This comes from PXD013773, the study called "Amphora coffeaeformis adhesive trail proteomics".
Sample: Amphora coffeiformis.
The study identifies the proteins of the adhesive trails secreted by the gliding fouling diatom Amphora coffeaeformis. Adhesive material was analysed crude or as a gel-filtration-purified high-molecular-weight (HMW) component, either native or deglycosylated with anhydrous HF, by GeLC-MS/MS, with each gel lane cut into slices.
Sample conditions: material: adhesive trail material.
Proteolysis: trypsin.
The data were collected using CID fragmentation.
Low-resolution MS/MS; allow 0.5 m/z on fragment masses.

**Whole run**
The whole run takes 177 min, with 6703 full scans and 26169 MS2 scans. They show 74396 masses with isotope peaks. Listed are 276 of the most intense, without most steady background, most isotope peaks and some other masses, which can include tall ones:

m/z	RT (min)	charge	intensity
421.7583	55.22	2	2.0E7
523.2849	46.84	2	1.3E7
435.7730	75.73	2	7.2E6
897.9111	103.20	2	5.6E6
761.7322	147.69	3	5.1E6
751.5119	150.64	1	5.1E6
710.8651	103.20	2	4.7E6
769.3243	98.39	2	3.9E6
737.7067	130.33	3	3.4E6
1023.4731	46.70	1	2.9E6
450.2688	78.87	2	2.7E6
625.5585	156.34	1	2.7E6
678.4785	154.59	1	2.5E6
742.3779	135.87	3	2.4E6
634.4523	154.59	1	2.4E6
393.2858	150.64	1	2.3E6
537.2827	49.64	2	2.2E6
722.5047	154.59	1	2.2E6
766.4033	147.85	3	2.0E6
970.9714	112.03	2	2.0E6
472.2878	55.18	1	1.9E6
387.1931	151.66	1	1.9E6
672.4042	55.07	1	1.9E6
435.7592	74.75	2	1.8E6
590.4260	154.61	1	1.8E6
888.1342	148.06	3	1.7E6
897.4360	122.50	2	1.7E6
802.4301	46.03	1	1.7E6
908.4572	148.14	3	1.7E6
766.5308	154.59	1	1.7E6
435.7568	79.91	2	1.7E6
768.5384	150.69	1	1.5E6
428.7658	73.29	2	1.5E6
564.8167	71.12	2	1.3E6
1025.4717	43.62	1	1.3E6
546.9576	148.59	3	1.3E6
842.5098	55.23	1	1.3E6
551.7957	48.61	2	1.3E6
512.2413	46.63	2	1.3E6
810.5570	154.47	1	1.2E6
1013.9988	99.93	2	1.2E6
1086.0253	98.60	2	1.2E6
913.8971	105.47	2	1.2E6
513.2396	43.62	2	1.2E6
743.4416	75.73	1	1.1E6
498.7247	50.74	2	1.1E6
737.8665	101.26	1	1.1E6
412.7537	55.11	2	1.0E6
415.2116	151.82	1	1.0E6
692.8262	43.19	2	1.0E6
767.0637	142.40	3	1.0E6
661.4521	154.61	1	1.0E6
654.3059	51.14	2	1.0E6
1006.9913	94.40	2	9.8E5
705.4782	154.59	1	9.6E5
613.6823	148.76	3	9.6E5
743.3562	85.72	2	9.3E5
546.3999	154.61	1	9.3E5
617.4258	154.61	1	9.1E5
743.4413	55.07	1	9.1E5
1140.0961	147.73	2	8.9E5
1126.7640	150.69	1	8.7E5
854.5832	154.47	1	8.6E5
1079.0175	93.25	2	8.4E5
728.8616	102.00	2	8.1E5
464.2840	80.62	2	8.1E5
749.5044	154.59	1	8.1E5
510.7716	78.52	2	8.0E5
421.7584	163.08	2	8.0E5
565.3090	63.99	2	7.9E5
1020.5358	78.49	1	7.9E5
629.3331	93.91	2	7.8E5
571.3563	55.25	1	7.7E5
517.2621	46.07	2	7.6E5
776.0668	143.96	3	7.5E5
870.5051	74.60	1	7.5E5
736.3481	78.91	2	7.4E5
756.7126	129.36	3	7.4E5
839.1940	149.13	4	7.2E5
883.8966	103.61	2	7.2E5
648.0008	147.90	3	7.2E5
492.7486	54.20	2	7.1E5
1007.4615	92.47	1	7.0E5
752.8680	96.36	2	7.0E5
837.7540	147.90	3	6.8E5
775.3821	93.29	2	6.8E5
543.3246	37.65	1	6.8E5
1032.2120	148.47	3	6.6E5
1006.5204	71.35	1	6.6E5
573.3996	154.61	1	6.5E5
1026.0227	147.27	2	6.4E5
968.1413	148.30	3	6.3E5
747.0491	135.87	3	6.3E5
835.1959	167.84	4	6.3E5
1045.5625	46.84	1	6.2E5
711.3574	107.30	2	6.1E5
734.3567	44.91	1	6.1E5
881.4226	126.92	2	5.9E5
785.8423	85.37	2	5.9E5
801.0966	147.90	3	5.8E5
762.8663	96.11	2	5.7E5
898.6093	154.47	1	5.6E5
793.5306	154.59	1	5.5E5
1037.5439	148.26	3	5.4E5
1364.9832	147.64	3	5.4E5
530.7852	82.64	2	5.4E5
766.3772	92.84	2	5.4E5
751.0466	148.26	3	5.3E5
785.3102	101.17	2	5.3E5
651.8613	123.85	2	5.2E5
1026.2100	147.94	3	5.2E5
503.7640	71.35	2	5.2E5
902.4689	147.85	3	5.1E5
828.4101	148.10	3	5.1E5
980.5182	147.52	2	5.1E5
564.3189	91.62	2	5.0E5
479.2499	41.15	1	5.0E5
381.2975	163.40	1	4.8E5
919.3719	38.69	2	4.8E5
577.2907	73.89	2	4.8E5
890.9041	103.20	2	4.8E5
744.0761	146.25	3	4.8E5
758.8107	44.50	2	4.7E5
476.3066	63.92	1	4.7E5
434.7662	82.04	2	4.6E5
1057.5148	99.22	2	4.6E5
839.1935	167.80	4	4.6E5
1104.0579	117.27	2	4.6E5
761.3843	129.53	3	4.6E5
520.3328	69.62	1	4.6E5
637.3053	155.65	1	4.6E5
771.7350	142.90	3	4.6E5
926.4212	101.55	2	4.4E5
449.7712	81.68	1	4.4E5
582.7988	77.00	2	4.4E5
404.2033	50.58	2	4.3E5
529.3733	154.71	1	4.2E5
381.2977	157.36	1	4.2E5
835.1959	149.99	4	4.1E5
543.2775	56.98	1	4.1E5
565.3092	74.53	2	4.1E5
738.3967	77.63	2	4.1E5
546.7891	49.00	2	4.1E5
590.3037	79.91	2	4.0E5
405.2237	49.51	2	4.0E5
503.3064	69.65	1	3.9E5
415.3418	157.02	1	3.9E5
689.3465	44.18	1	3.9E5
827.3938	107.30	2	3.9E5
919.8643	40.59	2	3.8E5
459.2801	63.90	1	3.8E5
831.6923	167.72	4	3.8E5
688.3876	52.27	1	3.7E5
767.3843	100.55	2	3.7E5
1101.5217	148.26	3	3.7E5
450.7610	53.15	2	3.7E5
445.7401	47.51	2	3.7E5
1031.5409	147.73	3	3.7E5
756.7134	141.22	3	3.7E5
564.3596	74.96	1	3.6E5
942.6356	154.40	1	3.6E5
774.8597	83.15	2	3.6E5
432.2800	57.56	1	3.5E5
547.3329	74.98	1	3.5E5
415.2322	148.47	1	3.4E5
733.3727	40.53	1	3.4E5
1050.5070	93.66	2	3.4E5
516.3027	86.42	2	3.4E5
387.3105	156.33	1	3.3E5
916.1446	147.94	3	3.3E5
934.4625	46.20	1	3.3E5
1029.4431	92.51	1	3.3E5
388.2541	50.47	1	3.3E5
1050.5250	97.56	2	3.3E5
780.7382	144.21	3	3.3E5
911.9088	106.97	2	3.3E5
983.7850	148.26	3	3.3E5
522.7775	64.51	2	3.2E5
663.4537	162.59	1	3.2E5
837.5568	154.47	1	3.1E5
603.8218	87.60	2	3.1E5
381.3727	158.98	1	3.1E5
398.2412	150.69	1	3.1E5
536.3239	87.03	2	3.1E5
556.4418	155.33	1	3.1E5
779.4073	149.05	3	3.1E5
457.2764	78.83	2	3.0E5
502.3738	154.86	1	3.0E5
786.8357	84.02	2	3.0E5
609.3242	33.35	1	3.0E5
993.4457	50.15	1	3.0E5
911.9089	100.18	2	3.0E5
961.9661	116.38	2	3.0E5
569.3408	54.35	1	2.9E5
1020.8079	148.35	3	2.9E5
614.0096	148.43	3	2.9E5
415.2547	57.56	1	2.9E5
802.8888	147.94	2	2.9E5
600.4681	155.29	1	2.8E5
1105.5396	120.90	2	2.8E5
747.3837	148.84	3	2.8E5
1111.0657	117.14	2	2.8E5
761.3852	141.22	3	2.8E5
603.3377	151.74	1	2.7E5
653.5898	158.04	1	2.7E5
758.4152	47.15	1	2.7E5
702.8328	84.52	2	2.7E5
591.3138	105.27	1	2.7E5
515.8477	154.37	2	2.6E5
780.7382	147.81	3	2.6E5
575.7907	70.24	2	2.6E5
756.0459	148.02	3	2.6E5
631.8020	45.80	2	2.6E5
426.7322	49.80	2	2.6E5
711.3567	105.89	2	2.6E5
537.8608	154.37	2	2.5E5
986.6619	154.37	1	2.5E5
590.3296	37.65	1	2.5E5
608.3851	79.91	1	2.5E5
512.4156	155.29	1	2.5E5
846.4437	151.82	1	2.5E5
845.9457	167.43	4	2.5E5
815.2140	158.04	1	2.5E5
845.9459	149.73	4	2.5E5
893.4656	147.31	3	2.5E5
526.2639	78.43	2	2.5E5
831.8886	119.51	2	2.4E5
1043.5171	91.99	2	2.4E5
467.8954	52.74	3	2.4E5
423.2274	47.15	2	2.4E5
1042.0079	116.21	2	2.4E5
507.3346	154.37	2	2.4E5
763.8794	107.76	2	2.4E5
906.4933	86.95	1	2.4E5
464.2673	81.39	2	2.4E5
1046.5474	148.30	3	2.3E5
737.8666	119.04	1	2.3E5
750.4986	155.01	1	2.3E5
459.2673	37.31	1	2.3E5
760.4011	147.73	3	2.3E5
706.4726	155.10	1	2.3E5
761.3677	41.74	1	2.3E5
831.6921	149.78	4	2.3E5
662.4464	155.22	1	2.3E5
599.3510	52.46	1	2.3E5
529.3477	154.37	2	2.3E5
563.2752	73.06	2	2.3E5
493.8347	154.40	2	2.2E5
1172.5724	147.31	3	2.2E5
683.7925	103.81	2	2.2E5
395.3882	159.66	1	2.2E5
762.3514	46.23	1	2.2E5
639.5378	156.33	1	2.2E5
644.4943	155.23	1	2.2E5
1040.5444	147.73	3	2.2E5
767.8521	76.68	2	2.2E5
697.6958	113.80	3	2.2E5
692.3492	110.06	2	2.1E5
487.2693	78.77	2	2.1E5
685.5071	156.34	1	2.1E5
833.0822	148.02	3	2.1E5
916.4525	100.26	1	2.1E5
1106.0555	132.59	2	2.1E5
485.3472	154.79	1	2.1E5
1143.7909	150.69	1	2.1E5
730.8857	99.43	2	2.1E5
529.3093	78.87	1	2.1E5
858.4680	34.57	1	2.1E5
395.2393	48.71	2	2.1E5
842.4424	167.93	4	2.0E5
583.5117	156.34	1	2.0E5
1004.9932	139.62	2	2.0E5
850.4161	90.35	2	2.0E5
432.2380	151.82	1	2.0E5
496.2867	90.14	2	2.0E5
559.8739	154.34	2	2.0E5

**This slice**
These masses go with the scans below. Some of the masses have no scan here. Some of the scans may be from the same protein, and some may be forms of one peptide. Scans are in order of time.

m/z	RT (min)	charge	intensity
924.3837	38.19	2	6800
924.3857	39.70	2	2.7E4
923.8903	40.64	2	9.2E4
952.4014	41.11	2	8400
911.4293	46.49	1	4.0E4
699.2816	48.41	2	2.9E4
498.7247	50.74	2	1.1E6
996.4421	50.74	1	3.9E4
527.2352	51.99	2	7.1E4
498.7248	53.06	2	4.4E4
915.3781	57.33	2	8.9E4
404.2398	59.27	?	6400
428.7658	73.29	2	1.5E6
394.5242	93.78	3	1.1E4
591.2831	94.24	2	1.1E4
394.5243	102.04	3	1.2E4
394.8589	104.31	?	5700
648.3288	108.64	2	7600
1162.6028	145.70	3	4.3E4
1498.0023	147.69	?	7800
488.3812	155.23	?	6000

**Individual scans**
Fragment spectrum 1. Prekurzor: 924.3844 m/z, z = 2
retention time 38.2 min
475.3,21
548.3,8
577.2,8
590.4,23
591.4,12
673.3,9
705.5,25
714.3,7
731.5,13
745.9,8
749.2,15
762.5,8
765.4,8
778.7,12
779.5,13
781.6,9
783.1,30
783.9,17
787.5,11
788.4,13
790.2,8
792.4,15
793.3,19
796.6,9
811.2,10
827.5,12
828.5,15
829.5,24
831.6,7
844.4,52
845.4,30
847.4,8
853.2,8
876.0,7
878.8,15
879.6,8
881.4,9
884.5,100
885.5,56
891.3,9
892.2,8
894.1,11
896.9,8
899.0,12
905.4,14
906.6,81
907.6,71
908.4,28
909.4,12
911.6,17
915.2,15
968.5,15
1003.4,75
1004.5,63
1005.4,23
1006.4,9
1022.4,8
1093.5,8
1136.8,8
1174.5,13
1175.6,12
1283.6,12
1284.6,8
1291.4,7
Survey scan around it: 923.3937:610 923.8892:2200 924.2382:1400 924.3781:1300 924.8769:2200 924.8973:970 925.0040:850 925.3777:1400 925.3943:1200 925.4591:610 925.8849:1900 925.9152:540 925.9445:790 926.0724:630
Match: C(cam)LGNNN(deam)GNPNSDDNSVR [toss-up] or C(cam)LGN(deam)NNGNPNSDDNSVR [long shot] or C(cam)LGNN(deam)NGNPNSDDNSVR [long shot]
The fragments leave the site open.
Source protein: VWFD domain-containing protein (A0A516EZ46)
Peak assignments, taking the likeliest candidate: 475.3 = y4, 590.4 = y5, 705.5 = y6, 714.3 = b7-NH3, 792.4 = y7, 827.5 = b8-H2O, 844.4 = y16++, 906.6 = y8, 1003.4 = y9, 1174.5 = y11, 1175.6 = y11 13C

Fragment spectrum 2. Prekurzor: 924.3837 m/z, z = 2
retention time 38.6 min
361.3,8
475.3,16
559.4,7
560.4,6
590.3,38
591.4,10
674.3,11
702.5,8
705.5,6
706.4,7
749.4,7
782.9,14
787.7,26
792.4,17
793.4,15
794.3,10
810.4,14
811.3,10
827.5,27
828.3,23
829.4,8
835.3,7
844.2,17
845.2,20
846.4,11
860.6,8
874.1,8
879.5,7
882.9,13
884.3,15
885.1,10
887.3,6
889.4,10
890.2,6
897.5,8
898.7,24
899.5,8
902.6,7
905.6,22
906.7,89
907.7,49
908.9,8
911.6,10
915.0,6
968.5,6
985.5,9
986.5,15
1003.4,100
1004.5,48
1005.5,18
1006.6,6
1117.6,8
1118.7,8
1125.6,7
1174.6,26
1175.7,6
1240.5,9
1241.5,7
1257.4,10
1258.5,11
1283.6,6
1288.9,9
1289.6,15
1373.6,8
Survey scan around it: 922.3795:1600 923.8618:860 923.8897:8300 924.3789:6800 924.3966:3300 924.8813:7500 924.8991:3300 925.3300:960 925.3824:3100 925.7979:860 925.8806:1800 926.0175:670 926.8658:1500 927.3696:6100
Match: C(cam)LGNNN(deam)GNPNSDDNSVR [very likely] or C(cam)LGNN(deam)NGNPNSDDNSVR [long shot]
The fragments leave the site open.
Source protein: VWFD domain-containing protein (A0A516EZ46)
Peak assignments, taking the likeliest candidate: 361.3 = y3, 475.3 = y4, 590.3 = y5, 591.4 = y5 13C, 674.3 = b6, 702.5 = y13++, 705.5 = y6, 792.4 = y7, 827.5 = b8-H2O, 845.2 = b8, 846.4 = b8 13C, 906.7 = y8, 907.7 = y8 13C, 985.5 = y9-H2O, 1003.4 = y9, 1004.5 = y9 13C, 1117.6 = y10, 1125.6 = b11-H2O, 1174.6 = y11, 1175.7 = y11 13C, 1240.5 = b12-H2O, 1258.5 = b12, 1289.6 = y12, 1373.6 = b13

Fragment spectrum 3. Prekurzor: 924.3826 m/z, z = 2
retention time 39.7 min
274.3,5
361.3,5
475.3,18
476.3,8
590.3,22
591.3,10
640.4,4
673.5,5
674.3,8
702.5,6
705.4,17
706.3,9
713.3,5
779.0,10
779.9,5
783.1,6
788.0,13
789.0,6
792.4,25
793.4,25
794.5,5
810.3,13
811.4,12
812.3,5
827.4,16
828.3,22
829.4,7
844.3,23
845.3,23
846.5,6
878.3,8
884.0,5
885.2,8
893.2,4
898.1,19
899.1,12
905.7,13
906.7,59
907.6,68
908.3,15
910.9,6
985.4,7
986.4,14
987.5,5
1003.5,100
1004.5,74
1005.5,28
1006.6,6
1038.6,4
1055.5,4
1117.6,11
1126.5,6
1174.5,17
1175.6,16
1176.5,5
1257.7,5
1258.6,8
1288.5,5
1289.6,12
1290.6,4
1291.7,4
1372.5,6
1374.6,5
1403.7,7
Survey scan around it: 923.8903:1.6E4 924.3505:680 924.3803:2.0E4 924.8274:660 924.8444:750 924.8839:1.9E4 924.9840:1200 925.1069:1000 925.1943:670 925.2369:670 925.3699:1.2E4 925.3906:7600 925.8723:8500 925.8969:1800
The same precursor as scan 2. The peaks in common include that scan's y5, y6, y7, y9, y10, y11, y12 and y13++.
Match: C(cam)LGNNN(deam)GNPNSDDNSVR [likely] or C(cam)LGNN(deam)NGNPNSDDNSVR [long shot]
The fragments leave the site open.
Source protein: VWFD domain-containing protein (A0A516EZ46)
Peak assignments, taking the likeliest candidate: 274.3 = y2, 361.3 = y3, 475.3 = y4, 590.3 = y5, 591.3 = y5 13C, 674.3 = b6, 702.5 = y13++, 705.4 = y6, 706.3 = y6 13C, 713.3 = b7-H2O, 779.0 = y15-H2O++, 788.0 = y15++, 792.4 = y7, 827.4 = b8-H2O, 828.3 = b8-NH3, 829.4 = b8-NH3 13C, 844.3 = y16++, 985.4 = y9-H2O, 986.4 = y9-NH3, 987.5 = y9-NH3 13C, 1003.5 = y9, 1004.5 = y9 13C, 1117.6 = y10, 1126.5 = b11-NH3, 1174.5 = y11, 1175.6 = y11 13C, 1258.6 = b12, 1289.6 = y12, 1290.6 = y12 13C, 1403.7 = y13

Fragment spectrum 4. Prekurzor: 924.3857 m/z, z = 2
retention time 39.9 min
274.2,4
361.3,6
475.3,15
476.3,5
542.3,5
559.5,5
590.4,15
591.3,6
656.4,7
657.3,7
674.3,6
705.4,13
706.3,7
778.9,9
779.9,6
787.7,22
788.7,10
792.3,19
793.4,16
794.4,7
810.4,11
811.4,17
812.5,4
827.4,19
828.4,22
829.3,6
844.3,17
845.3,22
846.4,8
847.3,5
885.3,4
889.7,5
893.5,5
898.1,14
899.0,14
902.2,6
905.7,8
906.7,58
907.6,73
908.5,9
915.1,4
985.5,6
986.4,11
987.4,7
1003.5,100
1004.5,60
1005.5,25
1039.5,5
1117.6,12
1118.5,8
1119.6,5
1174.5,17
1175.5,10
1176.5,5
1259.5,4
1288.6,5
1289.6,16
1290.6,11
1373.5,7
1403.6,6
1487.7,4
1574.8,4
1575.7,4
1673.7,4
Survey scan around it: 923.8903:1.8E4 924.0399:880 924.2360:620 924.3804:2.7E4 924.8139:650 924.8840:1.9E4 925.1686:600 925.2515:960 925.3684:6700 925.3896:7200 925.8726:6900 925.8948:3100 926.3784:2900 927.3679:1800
The same precursor as scan 2. Recurring here: that scan's y4, y5, y6, y7, y9, y10, y11 and y12.
Match: C(cam)LGNNN(deam)GNPNSDDNSVR [very likely]
Source protein: VWFD domain-containing protein (A0A516EZ46)
Peak assignments: 361.3 = y3, 475.3 = y4, 476.3 = y4 13C, 542.3 = b5-NH3, 559.5 = y10++, 590.4 = y5, 591.3 = y5 13C, 656.4 = b6-H2O, 674.3 = b6, 705.4 = y6, 706.3 = y6 13C, 778.9 = y15-H2O++, 792.3 = y7, 827.4 = b8-H2O, 828.4 = b8-NH3, 829.3 = b8-NH3 13C, 845.3 = b8, 846.4 = b8 13C, 985.5 = y9-H2O, 986.4 = y9-NH3, 987.4 = y9-NH3 13C, 1003.5 = y9, 1004.5 = y9 13C, 1039.5 = b10-NH3, 1117.6 = y10, 1118.5 = y10 13C, 1174.5 = y11, 1175.5 = y11 13C, 1289.6 = y12, 1290.6 = y12 13C, 1373.5 = b13, 1403.6 = y13, 1487.7 = b14, 1574.8 = y15, 1575.7 = y15 13C, 1673.7 = b16

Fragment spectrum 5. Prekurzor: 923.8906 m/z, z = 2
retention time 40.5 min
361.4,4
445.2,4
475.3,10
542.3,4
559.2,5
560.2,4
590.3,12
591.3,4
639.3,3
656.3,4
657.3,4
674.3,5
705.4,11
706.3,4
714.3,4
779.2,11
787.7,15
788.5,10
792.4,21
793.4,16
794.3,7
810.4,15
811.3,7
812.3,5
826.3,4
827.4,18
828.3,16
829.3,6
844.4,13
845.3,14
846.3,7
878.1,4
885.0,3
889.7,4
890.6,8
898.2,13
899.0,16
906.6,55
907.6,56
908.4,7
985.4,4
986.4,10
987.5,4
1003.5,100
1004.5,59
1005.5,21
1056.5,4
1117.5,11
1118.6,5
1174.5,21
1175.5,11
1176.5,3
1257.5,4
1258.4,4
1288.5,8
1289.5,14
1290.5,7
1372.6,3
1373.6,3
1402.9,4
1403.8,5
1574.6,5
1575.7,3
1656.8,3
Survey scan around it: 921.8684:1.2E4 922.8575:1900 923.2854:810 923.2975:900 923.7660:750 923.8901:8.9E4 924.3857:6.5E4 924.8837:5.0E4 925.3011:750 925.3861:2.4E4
Compared with scan 2, the neutral mass is about 0.99 Da lighter. The peaks in common include that scan's y4, y5, y6, y7, y8, y9, y10 and y11.
Match: C(cam)LGNNNGNPNSDDNSVR [near certain]
Source protein: VWFD domain-containing protein (A0A516EZ46)
Peak assignments: 361.4 = y3, 445.2 = b4, 475.3 = y4, 542.3 = b5-NH3, 559.2 = b5, 590.3 = y5, 591.3 = y5 13C, 656.3 = b6-NH3, 705.4 = y6, 706.3 = y6 13C, 787.7 = y15++, 792.4 = y7, 826.3 = b8-H2O, 827.4 = b8-NH3, 844.4 = b8, 906.6 = y8, 985.4 = y9-H2O, 986.4 = y9-NH3, 987.5 = y9-NH3 13C, 1003.5 = y9, 1004.5 = y9 13C, 1117.5 = y10, 1118.6 = y10 13C, 1174.5 = y11, 1175.5 = y11 13C, 1257.5 = b12, 1288.5 = y12, 1372.6 = b13, 1373.6 = b13 13C

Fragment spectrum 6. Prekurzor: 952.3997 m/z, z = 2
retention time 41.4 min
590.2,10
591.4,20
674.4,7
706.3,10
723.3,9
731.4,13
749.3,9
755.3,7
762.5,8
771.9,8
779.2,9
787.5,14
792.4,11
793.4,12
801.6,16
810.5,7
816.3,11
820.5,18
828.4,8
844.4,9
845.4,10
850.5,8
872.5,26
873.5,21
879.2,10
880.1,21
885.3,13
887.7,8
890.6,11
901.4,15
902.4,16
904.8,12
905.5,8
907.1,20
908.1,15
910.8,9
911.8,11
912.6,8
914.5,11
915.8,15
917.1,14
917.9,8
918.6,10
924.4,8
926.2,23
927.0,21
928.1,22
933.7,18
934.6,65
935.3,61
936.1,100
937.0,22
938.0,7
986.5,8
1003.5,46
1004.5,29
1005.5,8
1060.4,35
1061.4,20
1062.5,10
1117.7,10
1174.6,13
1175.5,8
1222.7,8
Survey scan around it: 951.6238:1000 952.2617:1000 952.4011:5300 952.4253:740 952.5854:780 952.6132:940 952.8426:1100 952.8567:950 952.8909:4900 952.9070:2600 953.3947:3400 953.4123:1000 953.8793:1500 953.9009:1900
Match: (cam)-C(cam)LGNNNGNPNSDDNSVR [long shot]
Source protein: VWFD domain-containing protein (A0A516EZ46), if the peptide is right
Peak assignments: 590.2 = y5, 787.5 = b7 or y15++, 792.4 = y7, 901.4 = b8, 986.5 = y9-NH3, 1003.5 = y9, 1004.5 = y9 13C, 1117.7 = y10, 1174.6 = y11, 1175.5 = y11 13C

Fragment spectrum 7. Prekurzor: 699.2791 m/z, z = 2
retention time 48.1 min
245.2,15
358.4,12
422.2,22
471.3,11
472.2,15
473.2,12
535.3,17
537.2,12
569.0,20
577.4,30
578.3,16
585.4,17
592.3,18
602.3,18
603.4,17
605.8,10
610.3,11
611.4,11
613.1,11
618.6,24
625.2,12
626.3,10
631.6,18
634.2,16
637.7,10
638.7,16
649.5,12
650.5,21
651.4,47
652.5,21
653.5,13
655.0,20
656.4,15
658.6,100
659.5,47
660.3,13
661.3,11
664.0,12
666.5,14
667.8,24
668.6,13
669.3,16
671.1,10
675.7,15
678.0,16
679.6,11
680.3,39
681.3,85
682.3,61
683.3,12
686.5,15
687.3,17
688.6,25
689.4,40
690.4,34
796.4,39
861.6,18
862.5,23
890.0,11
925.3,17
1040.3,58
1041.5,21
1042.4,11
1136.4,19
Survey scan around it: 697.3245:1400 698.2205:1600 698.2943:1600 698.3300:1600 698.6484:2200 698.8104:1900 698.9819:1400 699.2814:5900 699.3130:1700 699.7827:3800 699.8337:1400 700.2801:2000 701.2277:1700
Match: DEIDEGM(ox)GLC(cam)DK [near certain]
Source protein: VWFD domain-containing protein (A0A516EZ46)
Peak assignments: 245.2 = b2, 358.4 = b3, 422.2 = y3, 535.3 = y4, 577.4 = y10++, 592.3 = y5, 602.3 = b5, 796.4 = y7, 925.3 = y8, 1040.3 = y9, 1041.5 = y9 13C, 1136.4 = b10

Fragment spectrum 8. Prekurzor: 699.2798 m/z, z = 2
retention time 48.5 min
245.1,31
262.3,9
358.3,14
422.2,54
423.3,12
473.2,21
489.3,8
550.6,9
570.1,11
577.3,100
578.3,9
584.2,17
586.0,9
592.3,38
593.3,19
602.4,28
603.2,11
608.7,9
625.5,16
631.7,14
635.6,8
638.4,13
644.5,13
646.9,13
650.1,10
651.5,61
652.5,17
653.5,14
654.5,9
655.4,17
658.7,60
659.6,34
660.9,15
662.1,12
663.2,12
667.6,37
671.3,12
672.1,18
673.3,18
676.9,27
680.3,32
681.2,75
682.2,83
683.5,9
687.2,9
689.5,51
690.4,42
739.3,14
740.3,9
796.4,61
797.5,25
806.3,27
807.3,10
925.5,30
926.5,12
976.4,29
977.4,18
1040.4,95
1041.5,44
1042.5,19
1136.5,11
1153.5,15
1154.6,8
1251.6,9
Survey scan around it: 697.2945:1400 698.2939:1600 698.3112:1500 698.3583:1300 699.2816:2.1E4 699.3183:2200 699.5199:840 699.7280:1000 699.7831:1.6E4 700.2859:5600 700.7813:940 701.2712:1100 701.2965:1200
Same precursor as scan 7 and at about the same time. Shared peaks include that scan's b2, b5, y3, y5, y7, y8, y9 and y10++.
Match: DEIDEGM(ox)GLC(cam)DK [near certain]
Source protein: VWFD domain-containing protein (A0A516EZ46)
Peak assignments: 245.1 = b2, 262.3 = y2, 422.2 = y3, 423.3 = y3 13C, 473.2 = b4, 577.3 = y10++, 584.2 = b5-H2O, 592.3 = y5, 593.3 = y5 13C, 602.4 = b5, 603.2 = b5 13C, 739.3 = y6, 740.3 = y6 13C, 796.4 = y7, 797.5 = y7 13C, 806.3 = b7, 807.3 = b7 13C, 925.5 = y8, 926.5 = y8 13C, 976.4 = b9, 977.4 = b9 13C, 1040.4 = y9, 1041.5 = y9 13C, 1136.5 = b10 or y10-NH3, 1153.5 = y10, 1154.6 = y10 13C, 1251.6 = b11

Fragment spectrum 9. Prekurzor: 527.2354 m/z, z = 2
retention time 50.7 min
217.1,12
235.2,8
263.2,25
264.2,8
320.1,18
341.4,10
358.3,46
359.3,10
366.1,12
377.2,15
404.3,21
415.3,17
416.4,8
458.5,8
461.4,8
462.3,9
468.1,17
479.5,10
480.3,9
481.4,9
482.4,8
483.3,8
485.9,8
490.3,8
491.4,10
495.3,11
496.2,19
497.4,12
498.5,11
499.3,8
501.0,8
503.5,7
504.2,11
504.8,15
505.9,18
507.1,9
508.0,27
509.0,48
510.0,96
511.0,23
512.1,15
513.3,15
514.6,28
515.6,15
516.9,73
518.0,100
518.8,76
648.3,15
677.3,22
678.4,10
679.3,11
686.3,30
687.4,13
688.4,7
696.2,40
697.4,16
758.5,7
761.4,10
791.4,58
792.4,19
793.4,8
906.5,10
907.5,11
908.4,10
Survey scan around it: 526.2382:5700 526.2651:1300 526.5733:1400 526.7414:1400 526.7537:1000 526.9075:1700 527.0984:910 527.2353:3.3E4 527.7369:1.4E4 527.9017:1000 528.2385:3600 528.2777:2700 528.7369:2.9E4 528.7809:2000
Match: FDNFD(cam)PNK [likely]
Source protein: VWFD domain-containing protein (A0A516EZ46), if the peptide is right
Peak assignments: 235.2 = a2, 263.2 = b2, 358.3 = y3, 359.3 = y3 13C, 377.2 = b3, 518.0 = precursor-H2O++, 677.3 = y5, 678.4 = y5 13C, 679.3 = b5-NH3, 696.2 = b5, 791.4 = y6, 792.4 = y6 13C, 906.5 = y7, 907.5 = b7

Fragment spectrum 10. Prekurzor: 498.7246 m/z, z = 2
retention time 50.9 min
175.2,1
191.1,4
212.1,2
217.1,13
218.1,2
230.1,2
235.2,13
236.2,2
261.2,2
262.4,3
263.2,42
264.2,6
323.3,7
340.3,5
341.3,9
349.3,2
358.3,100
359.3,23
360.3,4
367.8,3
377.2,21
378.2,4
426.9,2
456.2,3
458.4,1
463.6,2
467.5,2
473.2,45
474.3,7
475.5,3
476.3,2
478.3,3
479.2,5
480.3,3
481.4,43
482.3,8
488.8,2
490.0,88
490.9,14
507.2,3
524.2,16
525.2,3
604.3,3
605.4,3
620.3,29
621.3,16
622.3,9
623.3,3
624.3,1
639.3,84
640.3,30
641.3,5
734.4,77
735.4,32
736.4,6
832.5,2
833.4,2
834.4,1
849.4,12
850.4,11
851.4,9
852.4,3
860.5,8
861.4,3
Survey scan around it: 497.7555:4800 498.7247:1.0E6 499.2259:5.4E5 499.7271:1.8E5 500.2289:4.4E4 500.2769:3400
Match: FDNFDPNK [near certain]
Source protein: VWFD domain-containing protein (A0A516EZ46)
Peak assignments: 235.2 = a2, 261.2 = y2, 263.2 = b2, 340.3 = y3-H2O, 341.3 = y3-NH3, 349.3 = a3, 358.3 = y3, 367.8 = y6++, 377.2 = b3, 378.2 = b3 13C, 456.2 = y4-NH3, 473.2 = y4, 474.3 = y4 13C, 490.0 = precursor-H2O++, 507.2 = b4-NH3, 524.2 = b4, 525.2 = b4 13C, 620.3 = y5, 639.3 = b5, 640.3 = b5 13C, 734.4 = y6, 735.4 = y6 13C, 736.4 = b6, 833.4 = b7-NH3, 834.4 = b7-NH3 13C, 849.4 = y7

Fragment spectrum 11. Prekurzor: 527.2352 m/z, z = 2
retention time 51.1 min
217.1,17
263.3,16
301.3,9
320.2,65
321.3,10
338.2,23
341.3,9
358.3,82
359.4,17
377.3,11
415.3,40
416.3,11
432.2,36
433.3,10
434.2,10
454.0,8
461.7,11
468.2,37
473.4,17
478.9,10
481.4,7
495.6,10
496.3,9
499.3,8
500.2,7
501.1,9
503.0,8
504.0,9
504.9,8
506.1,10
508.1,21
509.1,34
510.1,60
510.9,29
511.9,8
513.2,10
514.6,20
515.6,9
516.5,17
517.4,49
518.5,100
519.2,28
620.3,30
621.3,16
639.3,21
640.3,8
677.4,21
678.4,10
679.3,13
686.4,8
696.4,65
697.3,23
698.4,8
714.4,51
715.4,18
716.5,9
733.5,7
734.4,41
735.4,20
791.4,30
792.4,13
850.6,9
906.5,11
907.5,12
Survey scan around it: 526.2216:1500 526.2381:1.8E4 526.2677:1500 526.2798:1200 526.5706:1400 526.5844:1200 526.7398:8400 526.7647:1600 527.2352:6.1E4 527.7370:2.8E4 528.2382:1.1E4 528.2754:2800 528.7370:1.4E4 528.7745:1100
Against scan 10, this peptide measures about 57.02 Da heavier. The peaks in common include that scan's y3, y4, y5 and y6. Shifted by that mass: scan 10's b2 to 320.2, b3 to 434.2, b5 to 696.4, y7 to 906.5.
Match: FD(cam)NFDPNK [toss-up] or (cam)-FDNFDPNK [long shot]
The fragments leave the site open.
Source protein: VWFD domain-containing protein (A0A516EZ46), if the peptide is right
Peak assignments, taking the likeliest candidate: 320.2 = b2, 341.3 = y3-NH3, 358.3 = y3, 359.4 = y3 13C, 434.2 = b3, 454.0 = y7++, 473.4 = y4, 518.5 = precursor-H2O++, 620.3 = y5, 621.3 = y5 13C, 679.3 = b5-NH3, 696.4 = b5, 697.3 = b5 13C, 734.4 = y6, 735.4 = y6 13C, 906.5 = y7, 907.5 = b7

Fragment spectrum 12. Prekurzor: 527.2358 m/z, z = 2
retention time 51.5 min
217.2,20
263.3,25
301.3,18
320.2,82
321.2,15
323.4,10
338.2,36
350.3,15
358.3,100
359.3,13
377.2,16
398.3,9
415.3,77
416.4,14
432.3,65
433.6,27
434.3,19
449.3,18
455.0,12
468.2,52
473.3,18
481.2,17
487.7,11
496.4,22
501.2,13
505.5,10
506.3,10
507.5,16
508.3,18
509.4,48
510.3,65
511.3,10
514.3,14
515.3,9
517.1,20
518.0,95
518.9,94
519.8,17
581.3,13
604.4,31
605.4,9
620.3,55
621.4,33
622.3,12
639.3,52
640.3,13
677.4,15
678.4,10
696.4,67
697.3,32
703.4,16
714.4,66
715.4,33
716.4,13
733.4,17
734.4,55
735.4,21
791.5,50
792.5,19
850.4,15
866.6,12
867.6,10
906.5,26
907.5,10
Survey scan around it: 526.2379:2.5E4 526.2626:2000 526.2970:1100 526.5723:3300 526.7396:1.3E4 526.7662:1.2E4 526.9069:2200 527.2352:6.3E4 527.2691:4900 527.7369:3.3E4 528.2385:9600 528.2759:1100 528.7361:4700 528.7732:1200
Match: FD(cam)NFDPNK [toss-up] or (cam)-FDNFDPNK [long shot]
The fragments leave the site open.
Source protein: VWFD domain-containing protein (A0A516EZ46), if the peptide is right
Peak assignments, taking the likeliest candidate: 320.2 = b2, 358.3 = y3, 359.3 = y3 13C, 473.3 = y4, 518.0 = precursor-H2O++, 581.3 = b4, 620.3 = y5, 696.4 = b5, 697.3 = b5 13C, 734.4 = y6, 735.4 = y6 13C, 906.5 = y7

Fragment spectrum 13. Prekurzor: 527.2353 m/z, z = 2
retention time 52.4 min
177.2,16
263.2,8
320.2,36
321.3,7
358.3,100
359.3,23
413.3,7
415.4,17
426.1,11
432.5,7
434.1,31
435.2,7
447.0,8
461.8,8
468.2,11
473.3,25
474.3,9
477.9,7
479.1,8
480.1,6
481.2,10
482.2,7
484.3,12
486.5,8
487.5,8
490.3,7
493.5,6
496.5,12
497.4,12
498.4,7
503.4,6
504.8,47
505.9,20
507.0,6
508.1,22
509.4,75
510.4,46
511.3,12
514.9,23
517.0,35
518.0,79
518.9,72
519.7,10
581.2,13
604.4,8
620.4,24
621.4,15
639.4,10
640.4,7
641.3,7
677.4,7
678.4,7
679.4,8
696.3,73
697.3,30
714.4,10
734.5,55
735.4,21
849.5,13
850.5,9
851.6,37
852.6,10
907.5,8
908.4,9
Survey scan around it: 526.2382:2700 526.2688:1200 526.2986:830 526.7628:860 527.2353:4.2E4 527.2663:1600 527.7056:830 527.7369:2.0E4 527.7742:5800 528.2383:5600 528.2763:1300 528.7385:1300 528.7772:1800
Against scan 10, the neutral mass is about 57.02 Da heavier. Recurring here: scan 10's y3, y4, y5, y6 and y7. Moved by the same mass: scan 10's b2 to 320.2, b3 to 434.1, b4 to 581.2, b5 to 696.3.
Match: (cam)-FDNFDPNK [very likely]
Source protein: VWFD domain-containing protein (A0A516EZ46)
Peak assignments: 177.2 = a1, 320.2 = b2, 358.3 = y3, 359.3 = y3 13C, 434.1 = b3, 435.2 = b3 13C, 473.3 = y4, 474.3 = y4 13C, 518.0 = precursor-H2O++, 581.2 = b4, 620.4 = y5, 678.4 = b5-H2O, 696.3 = b5, 697.3 = b5 13C, 734.5 = y6, 735.4 = y6 13C, 849.5 = y7, 850.5 = y7 13C, 907.5 = b7

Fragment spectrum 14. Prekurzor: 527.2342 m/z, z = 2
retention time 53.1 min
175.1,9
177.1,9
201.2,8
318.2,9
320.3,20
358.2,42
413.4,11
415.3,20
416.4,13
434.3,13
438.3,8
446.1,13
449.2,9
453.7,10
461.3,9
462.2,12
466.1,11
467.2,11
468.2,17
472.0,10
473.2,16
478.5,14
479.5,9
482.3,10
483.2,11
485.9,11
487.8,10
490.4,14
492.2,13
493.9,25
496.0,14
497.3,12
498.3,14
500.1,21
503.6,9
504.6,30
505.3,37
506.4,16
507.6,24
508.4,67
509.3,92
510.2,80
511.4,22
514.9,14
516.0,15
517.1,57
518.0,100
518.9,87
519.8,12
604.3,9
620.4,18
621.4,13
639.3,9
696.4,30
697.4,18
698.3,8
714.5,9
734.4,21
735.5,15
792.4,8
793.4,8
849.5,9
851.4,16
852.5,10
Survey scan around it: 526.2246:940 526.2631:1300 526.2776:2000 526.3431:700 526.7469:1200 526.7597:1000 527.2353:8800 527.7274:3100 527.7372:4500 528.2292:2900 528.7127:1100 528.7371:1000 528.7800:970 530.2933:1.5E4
Match: (cam)-FDNFDPNK [toss-up] or FD(cam)NFDPNK [long shot]
The fragments leave the site open.
Source protein: VWFD domain-containing protein (A0A516EZ46), if the peptide is right
Peak assignments, taking the likeliest candidate: 177.1 = a1, 320.3 = b2, 358.2 = y3, 434.3 = b3, 473.2 = y4, 518.0 = precursor-H2O++, 620.4 = y5, 696.4 = b5, 734.4 = y6, 793.4 = b6, 849.5 = y7

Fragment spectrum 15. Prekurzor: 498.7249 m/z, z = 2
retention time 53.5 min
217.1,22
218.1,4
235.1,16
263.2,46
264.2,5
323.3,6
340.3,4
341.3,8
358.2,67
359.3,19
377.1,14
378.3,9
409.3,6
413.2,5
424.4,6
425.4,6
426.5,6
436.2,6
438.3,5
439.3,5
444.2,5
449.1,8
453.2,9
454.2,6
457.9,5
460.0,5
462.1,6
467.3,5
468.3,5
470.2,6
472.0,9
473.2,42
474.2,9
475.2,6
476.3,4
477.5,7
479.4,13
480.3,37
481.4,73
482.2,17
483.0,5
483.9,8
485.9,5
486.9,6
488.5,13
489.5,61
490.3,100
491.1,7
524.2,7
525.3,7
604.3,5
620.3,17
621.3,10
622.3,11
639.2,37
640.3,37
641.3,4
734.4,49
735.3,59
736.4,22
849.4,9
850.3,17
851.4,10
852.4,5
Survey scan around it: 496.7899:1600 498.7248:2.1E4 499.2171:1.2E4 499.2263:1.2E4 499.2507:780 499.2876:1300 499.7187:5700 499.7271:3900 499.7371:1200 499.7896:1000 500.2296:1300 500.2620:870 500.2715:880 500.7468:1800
Same precursor as scan 10, but 3 min later. Shared peaks include that scan's b3, b4, b5, y3, y4, y5, y6 and y7.
Match: FDNFDPNK [near certain]
Source protein: VWFD domain-containing protein (A0A516EZ46)
Peak assignments: 235.1 = a2, 263.2 = b2, 340.3 = y3-H2O, 341.3 = y3-NH3, 358.2 = y3, 359.3 = y3 13C, 377.1 = b3, 473.2 = y4, 474.2 = y4 13C, 489.5 = precursor-H2O++, 524.2 = b4, 620.3 = y5, 622.3 = b5-NH3, 639.2 = b5, 734.4 = y6, 849.4 = y7, 850.3 = b7, 851.4 = b7 13C

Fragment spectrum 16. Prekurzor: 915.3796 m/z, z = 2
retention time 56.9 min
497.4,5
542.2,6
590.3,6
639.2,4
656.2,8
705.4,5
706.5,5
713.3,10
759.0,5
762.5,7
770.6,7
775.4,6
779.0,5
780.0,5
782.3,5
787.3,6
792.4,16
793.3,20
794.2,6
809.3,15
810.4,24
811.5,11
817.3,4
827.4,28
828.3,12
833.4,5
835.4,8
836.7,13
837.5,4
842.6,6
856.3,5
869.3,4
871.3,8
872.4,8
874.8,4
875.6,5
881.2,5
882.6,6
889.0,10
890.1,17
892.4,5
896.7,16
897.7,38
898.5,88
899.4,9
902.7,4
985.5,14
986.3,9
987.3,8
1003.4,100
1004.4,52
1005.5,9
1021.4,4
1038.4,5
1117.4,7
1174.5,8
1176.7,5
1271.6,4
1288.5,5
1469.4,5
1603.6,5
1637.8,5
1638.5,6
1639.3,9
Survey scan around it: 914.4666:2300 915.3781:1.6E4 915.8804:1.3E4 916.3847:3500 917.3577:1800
Match: no confident match

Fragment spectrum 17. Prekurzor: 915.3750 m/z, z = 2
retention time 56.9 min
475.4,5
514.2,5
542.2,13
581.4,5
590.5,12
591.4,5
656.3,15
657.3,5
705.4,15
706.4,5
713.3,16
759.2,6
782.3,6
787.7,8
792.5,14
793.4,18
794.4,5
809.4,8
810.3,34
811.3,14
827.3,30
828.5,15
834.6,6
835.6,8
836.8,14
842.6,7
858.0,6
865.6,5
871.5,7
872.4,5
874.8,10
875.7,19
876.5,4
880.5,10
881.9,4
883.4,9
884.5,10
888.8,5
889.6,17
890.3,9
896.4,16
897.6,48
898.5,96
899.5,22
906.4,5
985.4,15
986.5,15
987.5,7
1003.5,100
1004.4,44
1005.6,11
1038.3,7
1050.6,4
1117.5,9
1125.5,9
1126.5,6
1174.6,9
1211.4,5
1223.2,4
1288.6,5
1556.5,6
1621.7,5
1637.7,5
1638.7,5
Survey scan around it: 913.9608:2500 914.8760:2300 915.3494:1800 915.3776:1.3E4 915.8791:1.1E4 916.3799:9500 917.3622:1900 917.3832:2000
Match: unidentified

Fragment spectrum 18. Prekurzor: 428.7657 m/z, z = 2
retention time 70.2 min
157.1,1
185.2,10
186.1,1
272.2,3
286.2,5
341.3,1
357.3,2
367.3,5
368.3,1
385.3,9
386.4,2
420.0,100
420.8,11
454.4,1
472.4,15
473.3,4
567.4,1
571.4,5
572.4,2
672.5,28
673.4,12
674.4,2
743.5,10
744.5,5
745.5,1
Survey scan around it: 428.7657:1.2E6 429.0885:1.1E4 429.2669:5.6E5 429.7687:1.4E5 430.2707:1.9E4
Match: ALLSSPIR [toss-up] or ALEAALIR [long shot]
Different peptides fit this precursor.
Source protein: Uncharacterized protein (ACOF00016_LOCUS4419, A0A7S3L4D8), if the peptide is right
Peak assignments, taking the likeliest candidate: 185.2 = b2, 385.3 = y3 or b4, 420.0 = precursor-H2O++, 472.4 = y4 or b5, 672.5 = y6, 673.4 = y6 13C

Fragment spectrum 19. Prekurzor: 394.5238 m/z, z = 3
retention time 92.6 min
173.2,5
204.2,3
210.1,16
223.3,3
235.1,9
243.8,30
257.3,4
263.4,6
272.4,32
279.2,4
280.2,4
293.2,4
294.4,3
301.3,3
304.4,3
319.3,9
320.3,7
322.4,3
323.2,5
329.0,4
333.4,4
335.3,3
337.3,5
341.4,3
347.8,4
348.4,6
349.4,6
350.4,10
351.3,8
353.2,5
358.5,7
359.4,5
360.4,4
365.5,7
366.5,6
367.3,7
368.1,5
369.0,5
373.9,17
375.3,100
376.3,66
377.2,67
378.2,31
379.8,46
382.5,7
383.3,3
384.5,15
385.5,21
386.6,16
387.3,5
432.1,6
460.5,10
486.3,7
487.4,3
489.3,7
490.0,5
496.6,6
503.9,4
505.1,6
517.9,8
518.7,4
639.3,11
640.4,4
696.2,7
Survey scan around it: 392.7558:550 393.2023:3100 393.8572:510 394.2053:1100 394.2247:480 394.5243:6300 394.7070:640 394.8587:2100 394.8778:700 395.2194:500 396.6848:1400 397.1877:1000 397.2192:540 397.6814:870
Match: no peptide assigned

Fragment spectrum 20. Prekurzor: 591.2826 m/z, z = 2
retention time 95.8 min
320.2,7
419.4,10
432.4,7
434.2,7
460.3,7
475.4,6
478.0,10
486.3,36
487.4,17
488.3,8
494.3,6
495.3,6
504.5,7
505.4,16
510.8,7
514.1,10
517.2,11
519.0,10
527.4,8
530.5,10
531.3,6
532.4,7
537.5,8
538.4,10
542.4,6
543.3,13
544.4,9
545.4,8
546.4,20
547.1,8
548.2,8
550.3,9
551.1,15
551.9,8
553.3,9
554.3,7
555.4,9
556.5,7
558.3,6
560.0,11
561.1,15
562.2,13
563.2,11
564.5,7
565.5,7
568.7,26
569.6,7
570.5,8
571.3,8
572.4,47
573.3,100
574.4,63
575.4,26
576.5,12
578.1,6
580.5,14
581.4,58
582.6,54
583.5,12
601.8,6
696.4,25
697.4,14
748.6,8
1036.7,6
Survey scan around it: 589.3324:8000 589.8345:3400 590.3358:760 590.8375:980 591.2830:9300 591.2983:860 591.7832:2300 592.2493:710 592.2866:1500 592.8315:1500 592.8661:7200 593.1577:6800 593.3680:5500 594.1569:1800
Match: (cam)-FDNFDPNKK [long shot] or FD(cam)NFDPNKK [long shot]
The fragments leave the site open.
Source protein: VWFD domain-containing protein (A0A516EZ46), if the peptide is right
Peak assignments, taking the likeliest candidate: 320.2 = b2, 434.2 = b3, 486.3 = y4, 581.4 = b4, 696.4 = b5, 697.4 = b5 13C, 748.6 = y6

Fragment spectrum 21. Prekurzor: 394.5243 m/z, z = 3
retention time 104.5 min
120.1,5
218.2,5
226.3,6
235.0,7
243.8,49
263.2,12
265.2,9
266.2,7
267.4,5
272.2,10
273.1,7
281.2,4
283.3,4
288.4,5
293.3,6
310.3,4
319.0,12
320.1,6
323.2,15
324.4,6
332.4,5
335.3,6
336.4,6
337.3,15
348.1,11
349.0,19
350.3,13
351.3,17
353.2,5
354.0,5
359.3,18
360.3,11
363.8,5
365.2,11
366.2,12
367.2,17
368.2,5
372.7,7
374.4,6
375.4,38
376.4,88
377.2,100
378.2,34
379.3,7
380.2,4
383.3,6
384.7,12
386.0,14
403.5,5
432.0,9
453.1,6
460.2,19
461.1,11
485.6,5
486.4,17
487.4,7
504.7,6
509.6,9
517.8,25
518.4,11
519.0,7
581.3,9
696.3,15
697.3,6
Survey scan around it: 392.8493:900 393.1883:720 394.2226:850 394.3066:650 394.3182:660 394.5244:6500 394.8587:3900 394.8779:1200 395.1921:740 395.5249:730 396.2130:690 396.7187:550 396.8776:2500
Against scan 10, the neutral mass is about 185.12 Da heavier. Shared peaks include that scan's b2 and b3. Shifted by that mass, divided by the ion's charge: scan 10's y6++ to 460.2 (y7++ here).
Match: FDNFD(cam)PNKK [likely]
Source protein: VWFD domain-containing protein (A0A516EZ46), if the peptide is right
Peak assignments: 243.8 = y4++, 263.2 = b2, 349.0 = b5++ or a3, 359.3 = b3-H2O, 377.2 = b3, 378.2 = b3 13C, 403.5 = y6++, 460.2 = y7++, 486.4 = y4, 487.4 = y4 13C, 517.8 = y8++, 696.3 = b5, 697.3 = b5 13C

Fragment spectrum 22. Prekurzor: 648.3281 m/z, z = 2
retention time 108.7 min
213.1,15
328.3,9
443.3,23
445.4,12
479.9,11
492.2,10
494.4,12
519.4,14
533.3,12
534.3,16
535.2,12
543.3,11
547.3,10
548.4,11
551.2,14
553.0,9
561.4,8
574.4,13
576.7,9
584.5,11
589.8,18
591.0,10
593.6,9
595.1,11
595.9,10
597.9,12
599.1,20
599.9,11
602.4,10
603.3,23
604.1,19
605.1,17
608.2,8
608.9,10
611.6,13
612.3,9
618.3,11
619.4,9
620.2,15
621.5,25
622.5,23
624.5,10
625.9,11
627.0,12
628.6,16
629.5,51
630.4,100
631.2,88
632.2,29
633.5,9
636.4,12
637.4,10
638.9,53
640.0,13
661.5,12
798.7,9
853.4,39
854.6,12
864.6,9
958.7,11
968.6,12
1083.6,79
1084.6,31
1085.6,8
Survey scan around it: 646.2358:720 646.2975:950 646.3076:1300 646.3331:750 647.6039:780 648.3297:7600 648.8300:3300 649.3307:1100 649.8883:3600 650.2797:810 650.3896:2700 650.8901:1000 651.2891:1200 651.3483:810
Match: VLDDPDFSFIK [near certain]
Source protein: LOV domain-containing protein (ACOF00016_LOCUS4744, A0A7S3L1R1)
Peak assignments: 213.1 = b2, 328.3 = b3, 443.3 = b4, 494.4 = y4, 638.9 = precursor-H2O++, 853.4 = y7, 854.6 = y7 13C, 968.6 = y8, 1083.6 = y9, 1084.6 = y9 13C

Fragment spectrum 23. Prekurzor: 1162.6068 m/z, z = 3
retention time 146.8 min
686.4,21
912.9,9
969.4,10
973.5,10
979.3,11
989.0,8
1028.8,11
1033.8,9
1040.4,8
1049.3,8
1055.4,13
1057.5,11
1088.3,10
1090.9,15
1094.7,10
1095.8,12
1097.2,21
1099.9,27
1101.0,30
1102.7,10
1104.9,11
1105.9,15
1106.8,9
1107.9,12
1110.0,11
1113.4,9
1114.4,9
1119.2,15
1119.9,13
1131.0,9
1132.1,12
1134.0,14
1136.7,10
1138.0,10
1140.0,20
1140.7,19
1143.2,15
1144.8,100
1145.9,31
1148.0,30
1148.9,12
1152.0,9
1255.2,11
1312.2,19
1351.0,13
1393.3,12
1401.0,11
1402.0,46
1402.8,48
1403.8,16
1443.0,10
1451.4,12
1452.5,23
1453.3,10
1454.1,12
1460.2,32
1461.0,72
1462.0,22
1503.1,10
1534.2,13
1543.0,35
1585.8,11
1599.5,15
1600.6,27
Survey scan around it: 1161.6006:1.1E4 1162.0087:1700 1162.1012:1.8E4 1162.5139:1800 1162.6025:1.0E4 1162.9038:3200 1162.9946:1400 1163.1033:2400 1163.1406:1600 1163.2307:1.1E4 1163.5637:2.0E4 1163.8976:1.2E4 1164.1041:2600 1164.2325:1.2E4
Match: not identified

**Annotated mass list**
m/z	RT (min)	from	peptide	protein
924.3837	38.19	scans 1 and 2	C(cam)LGNNN(deam)GNPNSDDNSVR (site uncertain)	VWFD domain-containing protein (A0A516EZ46)
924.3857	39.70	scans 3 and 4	C(cam)LGNNN(deam)GNPNSDDNSVR	VWFD domain-containing protein (A0A516EZ46)
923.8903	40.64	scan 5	C(cam)LGNNNGNPNSDDNSVR	VWFD domain-containing protein (A0A516EZ46)
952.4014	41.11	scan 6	(cam)-C(cam)LGNNNGNPNSDDNSVR (only a guess)	VWFD domain-containing protein (A0A516EZ46), if the peptide is right
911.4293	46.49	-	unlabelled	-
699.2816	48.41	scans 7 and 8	DEIDEGM(ox)GLC(cam)DK	VWFD domain-containing protein (A0A516EZ46)
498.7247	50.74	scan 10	FDNFDPNK	VWFD domain-containing protein (A0A516EZ46)
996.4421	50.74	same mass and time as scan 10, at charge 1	FDNFDPNK	VWFD domain-containing protein (A0A516EZ46)
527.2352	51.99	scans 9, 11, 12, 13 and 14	(cam)-FDNFDPNK	VWFD domain-containing protein (A0A516EZ46)
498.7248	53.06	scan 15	FDNFDPNK	VWFD domain-containing protein (A0A516EZ46)
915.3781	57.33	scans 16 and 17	unlabelled	-
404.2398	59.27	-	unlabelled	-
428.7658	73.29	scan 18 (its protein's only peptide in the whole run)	ALLSSPIR (only a guess)	Uncharacterized protein (A0A7S3L4D8), if the peptide is right (rests on one peptide)
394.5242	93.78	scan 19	unlabelled	-
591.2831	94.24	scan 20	(cam)-FDNFDPNKK (only a guess)	VWFD domain-containing protein (A0A516EZ46), if the peptide is right
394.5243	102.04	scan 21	FDNFD(cam)PNKK (uncertain)	VWFD domain-containing protein (A0A516EZ46), if the peptide is right
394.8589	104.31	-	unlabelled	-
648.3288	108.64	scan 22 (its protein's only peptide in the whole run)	VLDDPDFSFIK	LOV domain-containing protein (A0A7S3L1R1) (rests on one peptide)
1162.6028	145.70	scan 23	unlabelled	-
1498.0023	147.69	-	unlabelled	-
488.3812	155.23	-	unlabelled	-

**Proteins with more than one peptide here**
- Scans 1, 2, 3, 4, 5, 7, 8, 10, 13 and 15: 3 peptides of VWFD domain-containing protein (A0A516EZ46). These scans cover residues 32-39, 45-56 and 85-101 of its 464 residues. Scans 6, 9, 11, 12, 14, 20 and 21 may belong here too.